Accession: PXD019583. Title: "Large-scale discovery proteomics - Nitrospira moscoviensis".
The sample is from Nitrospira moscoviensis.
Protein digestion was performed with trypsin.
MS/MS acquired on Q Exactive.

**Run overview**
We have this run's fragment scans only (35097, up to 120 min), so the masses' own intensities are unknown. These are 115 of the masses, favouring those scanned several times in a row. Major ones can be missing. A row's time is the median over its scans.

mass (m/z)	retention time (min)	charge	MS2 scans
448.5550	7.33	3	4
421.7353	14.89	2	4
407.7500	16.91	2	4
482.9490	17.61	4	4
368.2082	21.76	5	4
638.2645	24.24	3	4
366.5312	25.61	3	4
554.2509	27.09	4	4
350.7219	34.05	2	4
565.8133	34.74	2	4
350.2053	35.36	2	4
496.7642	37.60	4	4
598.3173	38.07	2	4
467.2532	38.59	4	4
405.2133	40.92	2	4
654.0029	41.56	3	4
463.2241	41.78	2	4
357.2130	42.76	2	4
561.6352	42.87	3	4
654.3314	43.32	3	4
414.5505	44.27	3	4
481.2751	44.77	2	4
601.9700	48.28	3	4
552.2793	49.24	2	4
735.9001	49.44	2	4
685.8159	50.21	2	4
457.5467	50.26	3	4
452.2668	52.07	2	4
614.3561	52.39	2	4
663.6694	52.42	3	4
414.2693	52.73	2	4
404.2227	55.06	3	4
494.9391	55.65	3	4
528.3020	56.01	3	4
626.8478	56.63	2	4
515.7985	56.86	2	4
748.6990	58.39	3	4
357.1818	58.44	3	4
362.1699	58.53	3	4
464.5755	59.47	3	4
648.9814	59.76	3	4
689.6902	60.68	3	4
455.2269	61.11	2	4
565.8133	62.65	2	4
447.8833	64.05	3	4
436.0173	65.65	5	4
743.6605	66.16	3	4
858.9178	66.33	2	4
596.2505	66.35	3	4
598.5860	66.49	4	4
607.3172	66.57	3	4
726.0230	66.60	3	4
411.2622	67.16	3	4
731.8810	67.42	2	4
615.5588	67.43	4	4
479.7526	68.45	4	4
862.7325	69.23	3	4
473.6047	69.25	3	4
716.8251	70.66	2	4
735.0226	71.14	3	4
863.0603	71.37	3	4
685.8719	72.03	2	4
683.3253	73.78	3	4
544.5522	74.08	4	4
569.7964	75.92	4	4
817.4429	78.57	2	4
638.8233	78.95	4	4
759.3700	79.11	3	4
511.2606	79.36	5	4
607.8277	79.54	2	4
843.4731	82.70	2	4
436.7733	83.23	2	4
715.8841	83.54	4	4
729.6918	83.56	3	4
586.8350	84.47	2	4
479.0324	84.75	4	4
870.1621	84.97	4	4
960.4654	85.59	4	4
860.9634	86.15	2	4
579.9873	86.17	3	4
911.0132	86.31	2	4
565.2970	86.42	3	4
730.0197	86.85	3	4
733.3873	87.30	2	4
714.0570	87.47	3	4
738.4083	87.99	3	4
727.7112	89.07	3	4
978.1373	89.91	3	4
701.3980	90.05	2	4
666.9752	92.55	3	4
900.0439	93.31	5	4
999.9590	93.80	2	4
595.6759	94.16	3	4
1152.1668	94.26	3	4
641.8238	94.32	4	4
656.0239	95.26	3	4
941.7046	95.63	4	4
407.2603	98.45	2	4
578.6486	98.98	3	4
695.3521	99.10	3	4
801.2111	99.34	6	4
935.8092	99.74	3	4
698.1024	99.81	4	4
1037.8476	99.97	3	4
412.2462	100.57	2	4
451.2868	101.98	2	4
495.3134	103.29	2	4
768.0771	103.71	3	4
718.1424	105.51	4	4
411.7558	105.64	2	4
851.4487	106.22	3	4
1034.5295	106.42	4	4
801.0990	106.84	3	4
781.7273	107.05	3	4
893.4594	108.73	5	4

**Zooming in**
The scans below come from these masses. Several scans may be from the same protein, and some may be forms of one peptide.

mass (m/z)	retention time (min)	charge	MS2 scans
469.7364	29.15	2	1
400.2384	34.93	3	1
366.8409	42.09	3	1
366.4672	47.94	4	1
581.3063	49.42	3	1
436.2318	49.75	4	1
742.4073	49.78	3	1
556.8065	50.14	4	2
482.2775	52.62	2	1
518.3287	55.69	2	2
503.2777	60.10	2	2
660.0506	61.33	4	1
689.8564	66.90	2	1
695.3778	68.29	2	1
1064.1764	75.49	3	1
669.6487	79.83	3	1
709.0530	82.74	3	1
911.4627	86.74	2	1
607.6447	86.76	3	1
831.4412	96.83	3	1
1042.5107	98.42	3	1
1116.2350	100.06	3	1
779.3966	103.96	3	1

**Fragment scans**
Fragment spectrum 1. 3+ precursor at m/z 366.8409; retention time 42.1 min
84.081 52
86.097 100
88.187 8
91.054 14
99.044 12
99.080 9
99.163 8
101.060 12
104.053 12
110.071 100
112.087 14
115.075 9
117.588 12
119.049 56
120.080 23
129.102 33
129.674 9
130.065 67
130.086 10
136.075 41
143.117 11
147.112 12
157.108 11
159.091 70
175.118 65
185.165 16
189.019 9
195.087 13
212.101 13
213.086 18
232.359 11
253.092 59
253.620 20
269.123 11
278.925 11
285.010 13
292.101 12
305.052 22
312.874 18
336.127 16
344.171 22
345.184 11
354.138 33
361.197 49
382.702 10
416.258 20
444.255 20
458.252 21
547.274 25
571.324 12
Peak identities: immonium H = 110.071; immonium R-17 = 112.087; y1-18 = 157.108; immonium W = 159.091; y1 = 175.118; b2 = 253.092; b3-18 = 336.127; y2-17 = 344.171; b3 = 354.138; y2 = 361.197; y3 = 547.274
Putative peptide: DHTPTWWR [99%]

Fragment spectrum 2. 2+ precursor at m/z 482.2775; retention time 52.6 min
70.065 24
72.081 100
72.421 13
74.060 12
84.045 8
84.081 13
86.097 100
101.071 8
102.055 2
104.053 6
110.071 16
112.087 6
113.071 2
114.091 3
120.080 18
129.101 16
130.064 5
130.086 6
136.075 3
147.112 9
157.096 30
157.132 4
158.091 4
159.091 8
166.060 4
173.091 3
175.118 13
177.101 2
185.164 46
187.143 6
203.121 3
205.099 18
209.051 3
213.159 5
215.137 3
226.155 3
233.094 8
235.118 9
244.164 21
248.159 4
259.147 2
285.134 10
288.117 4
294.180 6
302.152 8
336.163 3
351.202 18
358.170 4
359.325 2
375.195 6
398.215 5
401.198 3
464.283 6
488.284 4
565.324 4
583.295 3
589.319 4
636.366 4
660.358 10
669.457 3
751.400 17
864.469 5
Peak identities: immonium V = 72.081; immonium T = 74.060; immonium K-17 = 84.081; immonium L/I = 86.097; immonium F = 120.080; y1-18 = 129.101; y1-17 = 130.086; y1 = 147.112; internal AT = 173.091; a2 = 185.164; internal TL-28 = 187.143; b2 = 213.159; internal TL = 215.137; internal DAT = 288.117; y2 = 294.180; y3 = 351.202; internal LDAT = 401.198; y4 = 464.283; y5 = 565.324; y6 = 636.366; y7 = 751.400; y8 = 864.469
Putative peptide: VLDATLGFK [99%]
Likely co-fragmented peptide: FHLGQTVATIAER, 3+, precursor 481.59. Ions: y1 = 175.118; b2 = 285.134; y3 = 375.195; b3 = 398.215; y4 = 488.284; b5 = 583.295

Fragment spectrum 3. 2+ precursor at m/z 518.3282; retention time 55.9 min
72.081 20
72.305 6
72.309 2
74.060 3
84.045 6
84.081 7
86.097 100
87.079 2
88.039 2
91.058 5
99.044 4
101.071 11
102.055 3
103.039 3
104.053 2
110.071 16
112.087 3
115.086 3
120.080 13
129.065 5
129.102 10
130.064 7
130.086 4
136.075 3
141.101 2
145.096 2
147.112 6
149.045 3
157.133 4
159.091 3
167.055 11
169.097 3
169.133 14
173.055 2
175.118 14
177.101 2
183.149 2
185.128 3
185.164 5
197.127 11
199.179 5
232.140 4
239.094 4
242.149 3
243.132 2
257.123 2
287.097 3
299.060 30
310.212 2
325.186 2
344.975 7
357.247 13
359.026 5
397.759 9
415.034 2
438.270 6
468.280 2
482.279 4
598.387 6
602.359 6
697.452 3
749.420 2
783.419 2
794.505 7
Peak identities: immonium V = 72.081; immonium Q-17 = 84.045; immonium K-17 = 84.081; immonium L/I = 86.097; a2 = 101.071; b2 = 129.065; y1-18 = 129.102; y1-17 = 130.086; y1 = 147.112; internal PV-28 = 169.133; internal PV = 197.127; b3 = 242.149; internal IPV = 310.212; y3 = 357.247; y7^2 = 397.759; b5 = 438.270; y4-17 = 468.280; y5 = 598.387; y6 = 697.452; y7 = 794.505
Putative peptide: AGIPVLQPLK [99%]

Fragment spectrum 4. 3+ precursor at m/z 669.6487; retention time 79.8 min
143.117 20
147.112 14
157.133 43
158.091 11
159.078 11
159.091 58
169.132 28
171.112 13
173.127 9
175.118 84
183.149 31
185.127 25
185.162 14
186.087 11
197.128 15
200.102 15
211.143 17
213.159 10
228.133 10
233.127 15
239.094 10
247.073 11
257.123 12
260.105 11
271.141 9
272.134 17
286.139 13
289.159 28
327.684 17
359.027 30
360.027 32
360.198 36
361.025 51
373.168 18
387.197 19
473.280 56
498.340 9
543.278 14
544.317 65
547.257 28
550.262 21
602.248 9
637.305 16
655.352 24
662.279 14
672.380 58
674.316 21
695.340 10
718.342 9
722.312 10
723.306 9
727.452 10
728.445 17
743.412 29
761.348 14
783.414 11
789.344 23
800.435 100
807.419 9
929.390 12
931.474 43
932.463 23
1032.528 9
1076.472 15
Peak identities: internal GL-28 = 143.117; internal AL-28 = 157.133; y1-17 = 158.091; immonium W = 159.091; internal GL = 171.112; y1 = 175.118; internal AL = 185.127; internal AN = 186.087; internal AQ = 200.102; internal MD = 247.073; internal GAQ = 257.123; internal MGA = 260.105; internal AQA = 271.141; y2-17 = 272.134; internal DGL = 286.139; y2 = 289.159; y3 = 360.198; b3 = 373.168; y4 = 473.280; b5 = 543.278; y5 = 544.317; y6-17 = 655.352; y6 = 672.380; b6 = 674.316; b13-18^2 = 723.306; y7 = 743.412; a7 = 761.348; y8-17 = 783.414; b7 = 789.344; y8 = 800.435; y9 = 931.474; y10 = 1032.528; b9 = 1076.472
Putative peptide: KEDGLMDWTMGAQALANR [99%]

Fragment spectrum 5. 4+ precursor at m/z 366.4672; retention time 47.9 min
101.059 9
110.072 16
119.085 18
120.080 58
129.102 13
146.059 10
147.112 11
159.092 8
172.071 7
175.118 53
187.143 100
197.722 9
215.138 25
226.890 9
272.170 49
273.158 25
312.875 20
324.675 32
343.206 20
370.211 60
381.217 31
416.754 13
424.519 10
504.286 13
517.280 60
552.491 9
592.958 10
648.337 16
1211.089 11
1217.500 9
Peak identities: immonium H = 110.072; immonium F = 120.080; y1 = 175.118; y2 = 272.170; b6^2 = 324.675; y3 = 343.206; b7^2 = 381.217; b9^2 = 504.286; b6 = 648.337
Putative peptide: KPADVHLVFLAPR [99%]

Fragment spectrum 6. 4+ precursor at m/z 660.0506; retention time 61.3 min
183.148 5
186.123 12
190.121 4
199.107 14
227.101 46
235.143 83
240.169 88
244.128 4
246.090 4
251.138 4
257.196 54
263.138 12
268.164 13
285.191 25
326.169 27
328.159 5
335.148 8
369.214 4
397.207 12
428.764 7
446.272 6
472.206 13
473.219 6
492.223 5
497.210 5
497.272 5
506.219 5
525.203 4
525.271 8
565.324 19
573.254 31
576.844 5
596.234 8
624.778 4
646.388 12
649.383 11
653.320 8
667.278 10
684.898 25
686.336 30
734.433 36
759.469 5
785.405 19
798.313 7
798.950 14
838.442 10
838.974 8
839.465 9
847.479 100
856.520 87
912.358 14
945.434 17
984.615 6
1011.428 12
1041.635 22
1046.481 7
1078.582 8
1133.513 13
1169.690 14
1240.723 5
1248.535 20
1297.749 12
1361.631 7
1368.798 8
Peak identities: a2 = 235.143; internal VGS = 244.128; b2 = 263.138; y2 = 335.148; y3 = 472.206; y7^2 = 473.219; y4 = 573.254; y10^2 = 624.778; y5 = 686.336; y6 = 785.405; y7 = 945.434; y8 = 1046.481; y9 = 1133.513; y10 = 1248.535; y11 = 1361.631
Putative peptide: YVGSDQHAAMNVLDSTC(+57.02)VITHC(+57.02)R selected as M+3 [95%]

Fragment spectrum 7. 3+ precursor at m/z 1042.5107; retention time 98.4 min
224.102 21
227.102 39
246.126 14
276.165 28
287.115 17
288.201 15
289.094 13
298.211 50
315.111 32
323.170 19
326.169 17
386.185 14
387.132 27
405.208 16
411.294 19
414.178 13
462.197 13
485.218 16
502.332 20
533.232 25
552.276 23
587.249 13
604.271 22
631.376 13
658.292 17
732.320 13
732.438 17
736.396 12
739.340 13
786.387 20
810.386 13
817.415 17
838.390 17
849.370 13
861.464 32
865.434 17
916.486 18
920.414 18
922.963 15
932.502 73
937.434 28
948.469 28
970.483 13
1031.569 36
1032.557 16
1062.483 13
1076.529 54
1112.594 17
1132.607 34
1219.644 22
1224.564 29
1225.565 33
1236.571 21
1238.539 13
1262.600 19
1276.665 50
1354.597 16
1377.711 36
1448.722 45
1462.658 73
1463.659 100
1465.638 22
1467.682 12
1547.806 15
Peak identities: y2 = 288.201; internal PGC(+57.02) = 315.111; internal PDL = 326.169; internal AAYV = 405.208; internal PGC(+57.02)V = 414.178; internal PSNY = 462.197; internal PGC(+57.02)VA = 485.218; y4 = 502.332; b5 = 533.232; b6-17 = 587.249; b6 = 604.271; y5 = 631.376; y7 = 861.464; b9-17 = 920.414; y18-17^2 = 922.963; y8 = 932.502; b9 = 937.434; y9 = 1031.569; y10 = 1132.607; y11 = 1219.644; b12 = 1262.600; y12 = 1276.665; y13 = 1377.711; y15 = 1547.806
Putative peptide: APSNYAAYVPDLPGC(+57.02)VATGSTVAETETLIR selected as M+2 [99%]

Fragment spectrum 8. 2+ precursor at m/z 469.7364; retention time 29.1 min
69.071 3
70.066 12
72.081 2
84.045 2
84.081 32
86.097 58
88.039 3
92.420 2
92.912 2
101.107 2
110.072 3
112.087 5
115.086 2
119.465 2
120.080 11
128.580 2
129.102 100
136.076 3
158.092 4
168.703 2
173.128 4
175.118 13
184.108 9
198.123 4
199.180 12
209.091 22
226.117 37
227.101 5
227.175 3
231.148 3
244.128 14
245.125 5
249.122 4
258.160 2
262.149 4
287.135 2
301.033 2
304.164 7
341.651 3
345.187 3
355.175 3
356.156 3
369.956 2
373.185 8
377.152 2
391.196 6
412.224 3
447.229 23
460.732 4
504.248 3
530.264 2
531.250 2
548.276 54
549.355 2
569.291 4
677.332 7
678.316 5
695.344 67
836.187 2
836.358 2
Peak identities: nothing assigned
Putative peptide: unassigned

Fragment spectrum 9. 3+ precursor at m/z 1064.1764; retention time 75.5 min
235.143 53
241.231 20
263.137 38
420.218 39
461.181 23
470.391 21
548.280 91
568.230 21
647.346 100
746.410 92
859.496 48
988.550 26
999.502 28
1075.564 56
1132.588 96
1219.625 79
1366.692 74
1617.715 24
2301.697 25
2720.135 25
Peak identities: a2 = 235.143; b2 = 263.137; y4 = 420.218; y5 = 548.280; y6 = 647.346; y7 = 746.410; y8 = 859.496; y9 = 988.550; y10 = 1075.564; y11 = 1132.588; y12 = 1219.625; y13 = 1366.692
Putative peptide: YVWSATKPEGTLTEGGM(+15.99)FSGSEIVVQSGTR [90%]

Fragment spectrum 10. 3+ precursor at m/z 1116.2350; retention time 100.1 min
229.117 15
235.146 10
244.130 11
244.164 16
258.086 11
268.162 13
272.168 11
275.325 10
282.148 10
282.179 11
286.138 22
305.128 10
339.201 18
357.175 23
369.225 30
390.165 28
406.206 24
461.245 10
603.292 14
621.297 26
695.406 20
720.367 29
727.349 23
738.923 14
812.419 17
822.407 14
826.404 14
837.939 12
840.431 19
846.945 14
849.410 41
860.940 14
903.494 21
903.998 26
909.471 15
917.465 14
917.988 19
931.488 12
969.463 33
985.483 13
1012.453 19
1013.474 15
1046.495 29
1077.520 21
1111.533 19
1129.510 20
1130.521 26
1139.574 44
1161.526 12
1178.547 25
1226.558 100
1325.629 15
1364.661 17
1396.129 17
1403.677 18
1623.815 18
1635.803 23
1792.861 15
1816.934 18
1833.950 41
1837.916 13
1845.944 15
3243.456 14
Peak identities: y3-18 = 268.162; b6 = 727.349; b15^2 = 812.419; b7-18 = 822.407; b7 = 840.431; b16^2 = 860.940; b8 = 969.463; b10 = 1139.574; b15 = 1623.815; b17-17 = 1816.934; b17 = 1833.950
Putative peptide: EAIEFHLEGLKADGLPIPPPNSQVEYVDVPA selected as M+2 [50%]; alternatively EAIEFHLEGLKADGLPIPPPN(+0.98)SQVEYVDVPA selected as M+1 [5%]; alternatively something else [45%]
A deamidated peptide is hard to tell from a heavier isotope of the unmodified one.

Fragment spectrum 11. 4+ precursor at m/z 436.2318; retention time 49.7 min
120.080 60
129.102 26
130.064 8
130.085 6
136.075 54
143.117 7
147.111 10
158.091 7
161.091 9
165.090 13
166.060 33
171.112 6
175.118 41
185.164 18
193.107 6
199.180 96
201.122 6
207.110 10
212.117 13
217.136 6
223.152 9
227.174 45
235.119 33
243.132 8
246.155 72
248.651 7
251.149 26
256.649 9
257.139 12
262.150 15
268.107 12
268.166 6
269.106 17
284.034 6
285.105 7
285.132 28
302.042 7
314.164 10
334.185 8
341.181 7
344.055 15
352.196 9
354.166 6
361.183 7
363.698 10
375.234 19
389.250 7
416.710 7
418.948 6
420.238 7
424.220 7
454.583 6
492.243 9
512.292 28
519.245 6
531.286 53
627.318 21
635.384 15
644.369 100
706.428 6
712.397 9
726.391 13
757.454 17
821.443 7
Peak identities: immonium F = 120.080; y1-17 = 158.091; y1 = 175.118; y4^2 = 256.649; a2 = 257.139; y2 = 262.150; b2 = 285.132; y5^2 = 314.164; y6^2 = 363.698; y3 = 375.234; b7^2 = 416.710; y7^2 = 420.238; y4 = 512.292; b4 = 519.245; y5 = 627.318; y6 = 726.391
Putative peptide: FHPHLEAALVDHISR [99%]
Likely co-fragmented peptide: ILLGLDAR, 2+, precursor 435.77. Ions: b2 = 227.174; y2 = 246.155; y3 = 361.183; y5 = 531.286; y6 = 644.369; y7 = 757.454

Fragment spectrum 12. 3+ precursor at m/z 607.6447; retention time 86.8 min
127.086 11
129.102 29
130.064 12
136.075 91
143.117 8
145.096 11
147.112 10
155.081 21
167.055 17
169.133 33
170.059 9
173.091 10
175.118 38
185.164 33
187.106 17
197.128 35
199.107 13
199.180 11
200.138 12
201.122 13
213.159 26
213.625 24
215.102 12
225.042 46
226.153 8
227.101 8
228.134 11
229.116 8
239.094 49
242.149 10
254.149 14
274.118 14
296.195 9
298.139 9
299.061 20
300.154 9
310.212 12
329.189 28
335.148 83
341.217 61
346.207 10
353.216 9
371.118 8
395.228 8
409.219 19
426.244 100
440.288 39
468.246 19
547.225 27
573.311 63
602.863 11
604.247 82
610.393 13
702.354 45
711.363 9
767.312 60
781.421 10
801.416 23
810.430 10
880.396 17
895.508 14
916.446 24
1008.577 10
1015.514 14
Peak identities: immonium Y = 136.075; a2 = 145.096; b2-18 = 155.081; b2 = 173.091; y1 = 175.118; y4^2 = 274.118; internal EGI = 300.154; y2 = 335.148; y4 = 547.225; y5 = 604.247; b8-18 = 711.363; y6 = 767.312; b9-18 = 810.430; y7 = 880.396
Putative peptide: ATEGILSGVLLYGPDC(+57.02)R [90%]
Likely co-fragmented peptide: VIQVIGPVVDVEFPPGR, 3+, precursor 607.68. Ions: b2 = 213.159; y3 = 329.189; b3 = 341.217; y4 = 426.244; b4 = 440.288; y5 = 573.311; b6 = 610.393; y6 = 702.354; y7 = 801.416; y8 = 916.446; y9 = 1015.514

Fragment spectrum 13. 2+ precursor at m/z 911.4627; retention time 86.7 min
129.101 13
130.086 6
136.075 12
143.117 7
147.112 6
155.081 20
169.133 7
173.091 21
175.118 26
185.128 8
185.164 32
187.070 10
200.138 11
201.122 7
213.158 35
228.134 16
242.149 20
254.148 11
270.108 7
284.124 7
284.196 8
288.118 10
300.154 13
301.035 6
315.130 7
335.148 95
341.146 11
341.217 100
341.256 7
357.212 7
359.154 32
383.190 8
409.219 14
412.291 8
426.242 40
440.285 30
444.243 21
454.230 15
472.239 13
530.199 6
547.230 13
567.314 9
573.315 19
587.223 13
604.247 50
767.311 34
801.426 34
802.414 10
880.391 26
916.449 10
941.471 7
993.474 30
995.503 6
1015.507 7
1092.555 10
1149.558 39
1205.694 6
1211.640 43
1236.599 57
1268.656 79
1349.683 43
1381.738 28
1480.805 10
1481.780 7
Peak identities: immonium Y = 136.075; b2-18 = 155.081; b2 = 173.091; y1 = 175.118; internal VL-28 = 185.164; internal EG = 187.070; internal LS = 201.122; internal VL = 213.158; internal GPD = 270.108; b3-18 = 284.124; internal GIL = 284.196; internal TEG = 288.118; internal EGI = 300.154; y2 = 335.148; b4-18 = 341.146; internal LSGV = 357.212; b4 = 359.154; a5 = 444.243; b5-18 = 454.230; b5 = 472.239; y4-17 = 530.199; y4 = 547.230; b6-18 = 567.314; y5-17 = 587.223; y5 = 604.247; y6 = 767.311; y7 = 880.391; y8 = 993.474; y9 = 1092.555; y10 = 1149.558; y11 = 1236.599; y12 = 1349.683
Putative peptide: ATEGILSGVLLYGPDC(+57.02)R selected as M+1 [99%]

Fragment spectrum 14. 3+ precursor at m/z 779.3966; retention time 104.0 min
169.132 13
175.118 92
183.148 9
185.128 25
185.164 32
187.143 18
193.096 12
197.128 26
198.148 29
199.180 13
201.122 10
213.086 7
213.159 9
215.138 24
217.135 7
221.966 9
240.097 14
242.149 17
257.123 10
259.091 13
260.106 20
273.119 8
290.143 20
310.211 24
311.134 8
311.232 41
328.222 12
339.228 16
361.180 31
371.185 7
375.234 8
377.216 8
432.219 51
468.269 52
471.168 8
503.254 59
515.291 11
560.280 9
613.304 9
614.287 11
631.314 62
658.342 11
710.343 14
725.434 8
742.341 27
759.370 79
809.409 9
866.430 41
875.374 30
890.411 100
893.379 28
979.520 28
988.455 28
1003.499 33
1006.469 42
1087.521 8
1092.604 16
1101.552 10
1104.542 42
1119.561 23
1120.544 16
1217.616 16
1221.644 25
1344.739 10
Peak identities: y1 = 175.118; b2 = 185.128; internal TL-28 = 187.143; internal TL-18 = 197.128; internal TL = 215.138; b3 = 242.149; internal QQ = 257.123; internal EE = 259.091; internal MQ = 260.106; y2-17 = 273.119; y2 = 290.143; internal TLL-18 = 310.211; internal TLL = 328.222; y3 = 361.180; y7-18^2 = 371.185; y4 = 432.219; y5 = 503.254; y6-18 = 613.304; y6-17 = 614.287; y6 = 631.314; y7-17 = 742.341; y7 = 759.370; b8-18 = 875.374; y8 = 890.411; b8 = 893.379; b9-18 = 988.455; y9 = 1003.499; b9 = 1006.469; y10-17 = 1087.521; b10-18 = 1101.552; y10 = 1104.542; b10 = 1119.561; y11 = 1217.616
Putative peptide: LAGYEEETLLLTLMQQAAADR [99%]

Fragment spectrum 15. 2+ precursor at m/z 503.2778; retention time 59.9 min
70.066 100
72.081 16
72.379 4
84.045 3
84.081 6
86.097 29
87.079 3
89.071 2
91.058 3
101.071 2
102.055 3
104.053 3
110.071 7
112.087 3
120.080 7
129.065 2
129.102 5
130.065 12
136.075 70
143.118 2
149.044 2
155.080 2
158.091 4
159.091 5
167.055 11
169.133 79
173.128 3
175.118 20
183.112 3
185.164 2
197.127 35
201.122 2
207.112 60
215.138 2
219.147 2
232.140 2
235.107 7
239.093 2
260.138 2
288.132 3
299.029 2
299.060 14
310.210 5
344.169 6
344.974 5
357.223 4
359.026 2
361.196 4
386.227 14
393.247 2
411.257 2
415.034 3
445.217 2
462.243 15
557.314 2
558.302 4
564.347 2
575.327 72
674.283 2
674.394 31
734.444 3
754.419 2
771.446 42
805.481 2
Peak identities: immonium P = 70.066; immonium V = 72.081; immonium L/I = 86.097; immonium R-17 = 112.087; immonium Y = 136.075; y1-17 = 158.091; immonium W = 159.091; internal PV-28 = 169.133; y1 = 175.118; internal PV = 197.127; a2 = 207.112; internal LT = 215.138; b2 = 235.107; internal TW-28 = 260.138; internal TW = 288.132; internal PVL = 310.210; y2-17 = 344.169; y2 = 361.196; y6^2 = 386.227; internal PVLT = 411.257; y3-17 = 445.217; y3 = 462.243; y4-18 = 557.314; y4-17 = 558.302; y4 = 575.327; y5 = 674.394; y6-17 = 754.419; y6 = 771.446
Putative peptide: AYPVLTWR [99%]

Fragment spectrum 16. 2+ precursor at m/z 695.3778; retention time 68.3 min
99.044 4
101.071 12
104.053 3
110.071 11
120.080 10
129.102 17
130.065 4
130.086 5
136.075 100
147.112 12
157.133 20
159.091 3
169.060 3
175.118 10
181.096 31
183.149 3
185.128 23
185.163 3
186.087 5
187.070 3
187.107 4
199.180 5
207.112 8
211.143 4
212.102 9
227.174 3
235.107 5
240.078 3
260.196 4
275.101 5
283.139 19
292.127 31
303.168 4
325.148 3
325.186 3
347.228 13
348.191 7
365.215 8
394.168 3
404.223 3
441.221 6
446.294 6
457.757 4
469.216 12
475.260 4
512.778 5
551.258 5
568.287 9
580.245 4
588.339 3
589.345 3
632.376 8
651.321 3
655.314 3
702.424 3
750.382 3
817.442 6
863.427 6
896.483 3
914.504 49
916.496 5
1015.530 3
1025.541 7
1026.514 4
Peak identities: immonium Q = 101.071; y1-18 = 129.102; y1-17 = 130.086; immonium Y = 136.075; y1 = 147.112; a2 = 157.133; immonium W = 159.091; b2 = 185.128; internal GQ = 186.087; internal VS = 187.107; internal AY-28 = 207.112; internal AY = 235.107; y2 = 260.196; internal QPG = 283.139; internal YQ = 292.127; y3 = 347.228; b3 = 348.191; y4 = 446.294; y8^2 = 457.757; internal PGQW = 469.216; y9-18^2 = 512.778; internal PGQWV = 568.287; y5 = 632.376; internal PGQWVS = 655.314; y8 = 914.504
Putative peptide: LAYQPGQWVSLK [99%]

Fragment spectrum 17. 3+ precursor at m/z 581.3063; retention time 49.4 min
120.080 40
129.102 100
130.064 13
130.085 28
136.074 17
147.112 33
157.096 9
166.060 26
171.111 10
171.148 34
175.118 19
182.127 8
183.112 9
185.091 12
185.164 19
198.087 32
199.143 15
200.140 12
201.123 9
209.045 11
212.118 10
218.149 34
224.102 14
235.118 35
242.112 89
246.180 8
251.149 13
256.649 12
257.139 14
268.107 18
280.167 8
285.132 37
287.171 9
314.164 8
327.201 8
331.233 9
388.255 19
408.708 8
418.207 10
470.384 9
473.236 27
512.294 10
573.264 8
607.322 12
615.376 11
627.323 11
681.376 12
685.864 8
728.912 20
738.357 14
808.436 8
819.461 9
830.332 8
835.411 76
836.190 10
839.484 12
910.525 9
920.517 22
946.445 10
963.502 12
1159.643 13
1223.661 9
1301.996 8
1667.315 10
The same neutral mass as scan 11, at another charge and at about the same time. Recurring here: scan 11's b2, y1, y4, y4^2, y5 and y5^2.
Peak identities: immonium F = 120.080; y1 = 175.118; y4^2 = 256.649; a2 = 257.139; b2 = 285.132; y5^2 = 314.164; y4 = 512.294; y5 = 627.323; y7 = 839.484; y8 = 910.525; y11 = 1223.661
Putative peptide: FHPHLEAALVDHISR [99%]

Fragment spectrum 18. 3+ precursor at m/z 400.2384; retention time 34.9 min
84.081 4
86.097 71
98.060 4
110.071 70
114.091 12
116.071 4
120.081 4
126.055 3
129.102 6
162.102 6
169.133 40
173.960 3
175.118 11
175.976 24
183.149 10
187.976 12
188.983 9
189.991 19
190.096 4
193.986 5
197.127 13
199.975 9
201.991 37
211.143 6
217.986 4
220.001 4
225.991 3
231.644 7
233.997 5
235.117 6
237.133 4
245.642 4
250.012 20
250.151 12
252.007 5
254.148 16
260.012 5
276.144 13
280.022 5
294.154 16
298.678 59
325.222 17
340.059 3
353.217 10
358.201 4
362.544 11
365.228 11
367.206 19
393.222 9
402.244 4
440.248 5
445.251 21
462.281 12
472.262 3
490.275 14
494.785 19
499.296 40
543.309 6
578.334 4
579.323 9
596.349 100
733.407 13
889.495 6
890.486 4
Peak identities: immonium L/I = 86.097; immonium H = 110.071; internal PV-28 = 169.133; y1 = 175.118; a2 = 183.149; internal PV = 197.127; b2 = 211.143; internal HP = 235.117; internal VH = 237.133; y4^2 = 250.151; internal PVG = 254.148; internal GVH = 294.154; y5^2 = 298.678; internal PVGV = 353.217; y10^3 = 362.544; y6^2 = 367.206; internal VGVH = 393.222; y3 = 402.244; y8^2 = 445.251; internal PVGVH = 490.275; y9^2 = 494.785; y4 = 499.296; y10^2 = 543.309; y5-17 = 579.323; y5 = 596.349; y6 = 733.407; y8 = 889.495
Putative peptide: LPVGVHPPLNR [99%]

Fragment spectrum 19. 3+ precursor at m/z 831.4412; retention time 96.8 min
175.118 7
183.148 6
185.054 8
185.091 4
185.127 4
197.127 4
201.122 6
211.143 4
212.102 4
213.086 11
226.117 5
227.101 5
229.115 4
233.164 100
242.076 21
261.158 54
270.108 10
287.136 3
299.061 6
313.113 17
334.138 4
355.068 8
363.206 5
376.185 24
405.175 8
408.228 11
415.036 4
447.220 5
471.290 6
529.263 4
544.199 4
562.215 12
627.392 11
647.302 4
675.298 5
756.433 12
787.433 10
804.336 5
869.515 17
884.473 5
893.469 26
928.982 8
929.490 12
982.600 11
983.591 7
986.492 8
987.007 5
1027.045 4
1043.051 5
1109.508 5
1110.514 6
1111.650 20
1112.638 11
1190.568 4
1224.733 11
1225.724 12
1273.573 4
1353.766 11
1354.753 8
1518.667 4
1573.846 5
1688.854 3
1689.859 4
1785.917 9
Peak identities: internal PD-28 = 185.091; internal ID-28 = 201.122; internal PD = 213.086; internal PAG = 226.117; internal ID = 229.115; a2 = 233.164; b2 = 261.158; internal PDG = 270.108; internal FID = 376.185; b3 = 408.228; internal FIDA = 447.220; y5 = 471.290; internal PDGYE = 562.215; y6 = 627.392; internal PDGYEI = 675.298; y7 = 756.433; y14^2 = 787.433; y8 = 869.515; y16-18^2 = 884.473; y16^2 = 893.469; y17^2 = 928.982; y17^2 13C = 929.490; y9 = 982.600; y18^2 = 986.492; y19^2 = 1043.051; y10 = 1111.650; y11 = 1224.733; y12 = 1353.766; y14 = 1573.846; y15 = 1688.854; y15 13C = 1689.859; y16 = 1785.917
Putative peptide: FIFIDAPDGYEIELIERPAGVK [99%]

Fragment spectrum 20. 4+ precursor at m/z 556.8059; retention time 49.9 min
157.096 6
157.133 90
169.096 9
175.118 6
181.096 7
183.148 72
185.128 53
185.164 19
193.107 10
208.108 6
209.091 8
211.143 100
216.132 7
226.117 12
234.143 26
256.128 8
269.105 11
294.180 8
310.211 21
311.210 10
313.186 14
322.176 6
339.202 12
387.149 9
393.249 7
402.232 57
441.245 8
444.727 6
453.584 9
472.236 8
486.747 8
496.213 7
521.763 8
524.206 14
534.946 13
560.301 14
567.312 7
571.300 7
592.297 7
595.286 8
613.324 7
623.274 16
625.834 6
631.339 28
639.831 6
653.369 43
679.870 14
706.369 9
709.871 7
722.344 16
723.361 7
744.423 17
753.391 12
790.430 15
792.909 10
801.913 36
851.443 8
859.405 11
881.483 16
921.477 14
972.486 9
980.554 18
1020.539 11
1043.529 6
Peak identities: a2 = 157.133; internal PA = 169.096; internal PL-28 = 183.148; b2 = 185.128; y4-17^2 = 193.107; internal PL = 211.143; y2-18 = 216.132; internal QP = 226.117; y2 = 234.143; internal GTP = 256.128; internal PLV = 310.211; b3 = 313.186; internal IQP = 339.202; internal PSSD = 387.149; y4 = 402.232; y9^2 = 441.245; internal PSSDH = 524.206; y16^3 = 534.946; y6 = 560.301; y7-18 = 613.324; internal PSSDHV = 623.274; y7 = 631.339; y14^2 = 709.871; y8 = 744.423; y15^2 = 753.391; y16-18^2 = 792.909; y16^2 = 801.913; y17^2 = 851.443; y9 = 881.483; y10 = 980.554; y20^2 = 1020.539
Putative peptide: AIQPLVPSSDHVVHLAGTPASK [99%]

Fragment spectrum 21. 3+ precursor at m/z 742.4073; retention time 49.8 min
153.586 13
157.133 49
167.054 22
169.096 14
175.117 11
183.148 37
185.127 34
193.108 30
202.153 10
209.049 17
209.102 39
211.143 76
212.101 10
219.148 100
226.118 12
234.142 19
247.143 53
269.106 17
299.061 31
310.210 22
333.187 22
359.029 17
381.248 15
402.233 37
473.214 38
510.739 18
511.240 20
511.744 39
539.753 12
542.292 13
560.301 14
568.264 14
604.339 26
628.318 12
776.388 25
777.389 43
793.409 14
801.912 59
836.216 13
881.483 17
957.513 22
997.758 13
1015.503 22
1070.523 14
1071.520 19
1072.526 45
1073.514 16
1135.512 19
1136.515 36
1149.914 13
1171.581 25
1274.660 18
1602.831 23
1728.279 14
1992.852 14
Peak identities: a2 = 157.133; b2 = 185.127; y4-17^2 = 193.108; y2 = 234.142; internal PLV = 310.210; y4 = 402.233; y6-18 = 542.292; y6 = 560.301; y16^2 = 801.912; y9 = 881.483; y16 = 1602.831
Putative peptide: AIQPLVPSSDHVVHLAGTPASK selected as M+1 [90%]

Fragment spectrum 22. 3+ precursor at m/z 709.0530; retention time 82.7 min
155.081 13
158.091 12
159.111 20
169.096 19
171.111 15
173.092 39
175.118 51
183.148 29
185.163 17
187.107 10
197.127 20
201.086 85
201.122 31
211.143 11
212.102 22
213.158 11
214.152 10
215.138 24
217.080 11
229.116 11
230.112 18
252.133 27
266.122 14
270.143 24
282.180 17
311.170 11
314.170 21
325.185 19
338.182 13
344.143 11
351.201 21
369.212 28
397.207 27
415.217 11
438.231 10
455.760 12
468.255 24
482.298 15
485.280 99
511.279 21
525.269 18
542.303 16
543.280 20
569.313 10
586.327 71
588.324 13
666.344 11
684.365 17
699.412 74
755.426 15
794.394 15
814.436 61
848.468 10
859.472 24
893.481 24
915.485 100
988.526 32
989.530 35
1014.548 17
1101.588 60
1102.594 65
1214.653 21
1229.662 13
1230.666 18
Peak identities: y1-17 = 158.091; internal SV-28 = 159.111; internal PA = 169.096; a2 = 173.092; y1 = 175.118; internal VL-28 = 185.163; internal SV = 187.107; internal LT-18 = 197.127; b2 = 201.086; internal TV = 201.122; internal PN = 212.102; internal VL = 213.158; internal LT = 215.138; internal TD = 217.080; internal DL = 229.116; internal TQ = 230.112; internal PAT-18 = 252.133; internal PAT = 270.143; internal PNV = 311.170; b3 = 314.170; internal PATV = 369.212; b4-18 = 397.207; b4 = 415.217; y4-17 = 468.255; internal PATVL = 482.298; y4 = 485.280; b5-18 = 525.269; b5 = 543.280; y5 = 586.327; y6 = 699.412; b8-18 = 794.394; y7 = 814.436; y8 = 915.485; y9 = 1014.548; y10 = 1101.588; y10 13C = 1102.594; y11 = 1214.653
Putative peptide: AELTQPATVLSVTDLTPNVR [99%]
Likely co-fragmented peptide: KVDLDLAHQIEGLTHLYR, 3+, precursor 707.72. Ions: y2 = 338.182; y4 = 588.324; b7 = 755.426; y7 = 859.472; y10 = 1229.662

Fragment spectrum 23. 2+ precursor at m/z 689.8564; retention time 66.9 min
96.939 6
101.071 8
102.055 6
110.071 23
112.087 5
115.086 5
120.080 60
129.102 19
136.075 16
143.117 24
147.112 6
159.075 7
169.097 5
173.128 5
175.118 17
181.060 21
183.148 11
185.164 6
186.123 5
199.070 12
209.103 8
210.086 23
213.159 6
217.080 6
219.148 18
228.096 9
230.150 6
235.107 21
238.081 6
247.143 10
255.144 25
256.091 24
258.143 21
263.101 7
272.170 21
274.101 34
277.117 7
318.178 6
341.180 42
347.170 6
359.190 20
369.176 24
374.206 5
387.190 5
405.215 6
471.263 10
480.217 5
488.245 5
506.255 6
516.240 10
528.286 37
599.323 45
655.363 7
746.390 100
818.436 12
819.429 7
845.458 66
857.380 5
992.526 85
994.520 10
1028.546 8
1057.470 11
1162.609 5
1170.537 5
Peak identities: immonium Q = 101.071; a1 = 102.055; immonium R-17 = 112.087; immonium F = 120.080; y1 = 175.118; b2-18 = 199.070; b2 = 217.080; internal FV-28 = 219.148; internal FV = 247.143; y2-17 = 255.144; b3-18 = 256.091; internal SGI = 258.143; y2 = 272.170; b3 = 274.101; internal GIF = 318.178; internal FAGA = 347.170; a4 = 359.190; b4-18 = 369.176; b4 = 387.190; y4 = 471.263; b5-18 = 516.240; y5 = 528.286; y6 = 599.323; y7 = 746.390; y8 = 845.458; y9 = 992.526
Putative peptide: ESGIFVFAGAQPR [99%]

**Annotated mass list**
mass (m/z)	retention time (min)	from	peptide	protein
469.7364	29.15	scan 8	unknown	-
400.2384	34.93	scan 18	LPVGVHPPLNR	Putative Ferredoxin reductase (A0A0K2GJ76)
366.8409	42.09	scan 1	DHTPTWWR	PD-(D/E)XK endonuclease-like domain-containing protein (A0A0K2GCJ3)
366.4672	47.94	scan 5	KPADVHLVFLAPR	PD-(D/E)XK endonuclease-like domain-containing protein (A0A0K2GCJ3)
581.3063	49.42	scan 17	FHPHLEAALVDHISR	PD-(D/E)XK endonuclease-like domain-containing protein (A0A0K2GCJ3)
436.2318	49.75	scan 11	FHPHLEAALVDHISR	PD-(D/E)XK endonuclease-like domain-containing protein (A0A0K2GCJ3)
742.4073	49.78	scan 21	AIQPLVPSSDHVVHLAGTPASK selected as M+1	PD-(D/E)XK endonuclease-like domain-containing protein (A0A0K2GCJ3)
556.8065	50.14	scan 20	AIQPLVPSSDHVVHLAGTPASK	PD-(D/E)XK endonuclease-like domain-containing protein (A0A0K2GCJ3)
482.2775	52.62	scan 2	VLDATLGFK	PD-(D/E)XK endonuclease-like domain-containing protein (A0A0K2GCJ3)
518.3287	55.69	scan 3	AGIPVLQPLK	fmt
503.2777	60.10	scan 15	AYPVLTWR	DUF3047 domain-containing protein (A0A0K2GGH3)
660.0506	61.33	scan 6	YVGSDQHAAMNVLDSTC(+57.02)VITHC(+57.02)R selected as M+3	Right handed beta helix domain-containing protein (A0A0K2G816)
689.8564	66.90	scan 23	ESGIFVFAGAQPR	Right handed beta helix domain-containing protein (A0A0K2G816)
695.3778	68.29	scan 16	LAYQPGQWVSLK	Putative Ferredoxin reductase (A0A0K2GJ76)
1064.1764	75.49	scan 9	YVWSATKPEGTLTEGGM(+15.99)FSGSEIVVQSGTR	DUF3047 domain-containing protein (A0A0K2GGH3)
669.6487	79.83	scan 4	KEDGLMDWTMGAQALANR	fmt
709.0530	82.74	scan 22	AELTQPATVLSVTDLTPNVR	Putative Ferredoxin reductase (A0A0K2GJ76)
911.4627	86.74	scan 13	ATEGILSGVLLYGPDC(+57.02)R selected as M+1	Right handed beta helix domain-containing protein (A0A0K2G816)
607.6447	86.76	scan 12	ATEGILSGVLLYGPDC(+57.02)R	Right handed beta helix domain-containing protein (A0A0K2G816)
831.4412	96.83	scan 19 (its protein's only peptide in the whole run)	FIFIDAPDGYEIELIERPAGVK	Putative lactoylglutathione lyase (A0A0K2G7Q7) (rests on one peptide)
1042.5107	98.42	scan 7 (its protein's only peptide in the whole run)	APSNYAAYVPDLPGC(+57.02)VATGSTVAETETLIR selected as M+2	HicB-like antitoxin of toxin-antitoxin system domain-containing protein (A0A0K2GIF7) (rests on one peptide)
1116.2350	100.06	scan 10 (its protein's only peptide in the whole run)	EAIEFHLEGLKADGLPIPPPNSQVEYVDVPA selected as M+2 (only a guess)	HicB-like antitoxin of toxin-antitoxin system domain-containing protein (A0A0K2GIF7), if the peptide is right (rests on one peptide)
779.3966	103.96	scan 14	LAGYEEETLLLTLMQQAAADR	PD-(D/E)XK endonuclease-like domain-containing protein (A0A0K2GCJ3)

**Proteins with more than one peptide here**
- Scans 1, 2, 5, 11, 14, 17, 20 and 21: 6 peptides of PD-(D/E)XK endonuclease-like domain-containing protein (NITMOv2_2265, A0A0K2GCJ3). These scans cover residues 9-23, 249-270, 592-600, 605-625, 960-972 and 1031-1038 of its 1059 residues.
- Scans 3 and 4: 2 peptides of Methionyl-tRNA formyltransferase (fmt, A0A0K2G7B3). These scans cover residues 50-59 and 201-218 of its 308 residues.
- Scans 6, 12, 13 and 23: 3 peptides of Right handed beta helix domain-containing protein (NITMOv2_0314, A0A0K2G816). These scans cover residues 99-138 and 151-163 of its 265 residues.
- Scans 9 and 15: 2 peptides of DUF3047 domain-containing protein (NITMOv2_3649, A0A0K2GGH3). These scans cover residues 96-103 and 136-165 of its 217 residues.
- Scans 16, 18 and 22: 3 peptides of Putative Ferredoxin reductase (NITMOv2_4316, A0A0K2GJ76). These scans cover residues 2-21 and 32-54 of its 233 residues.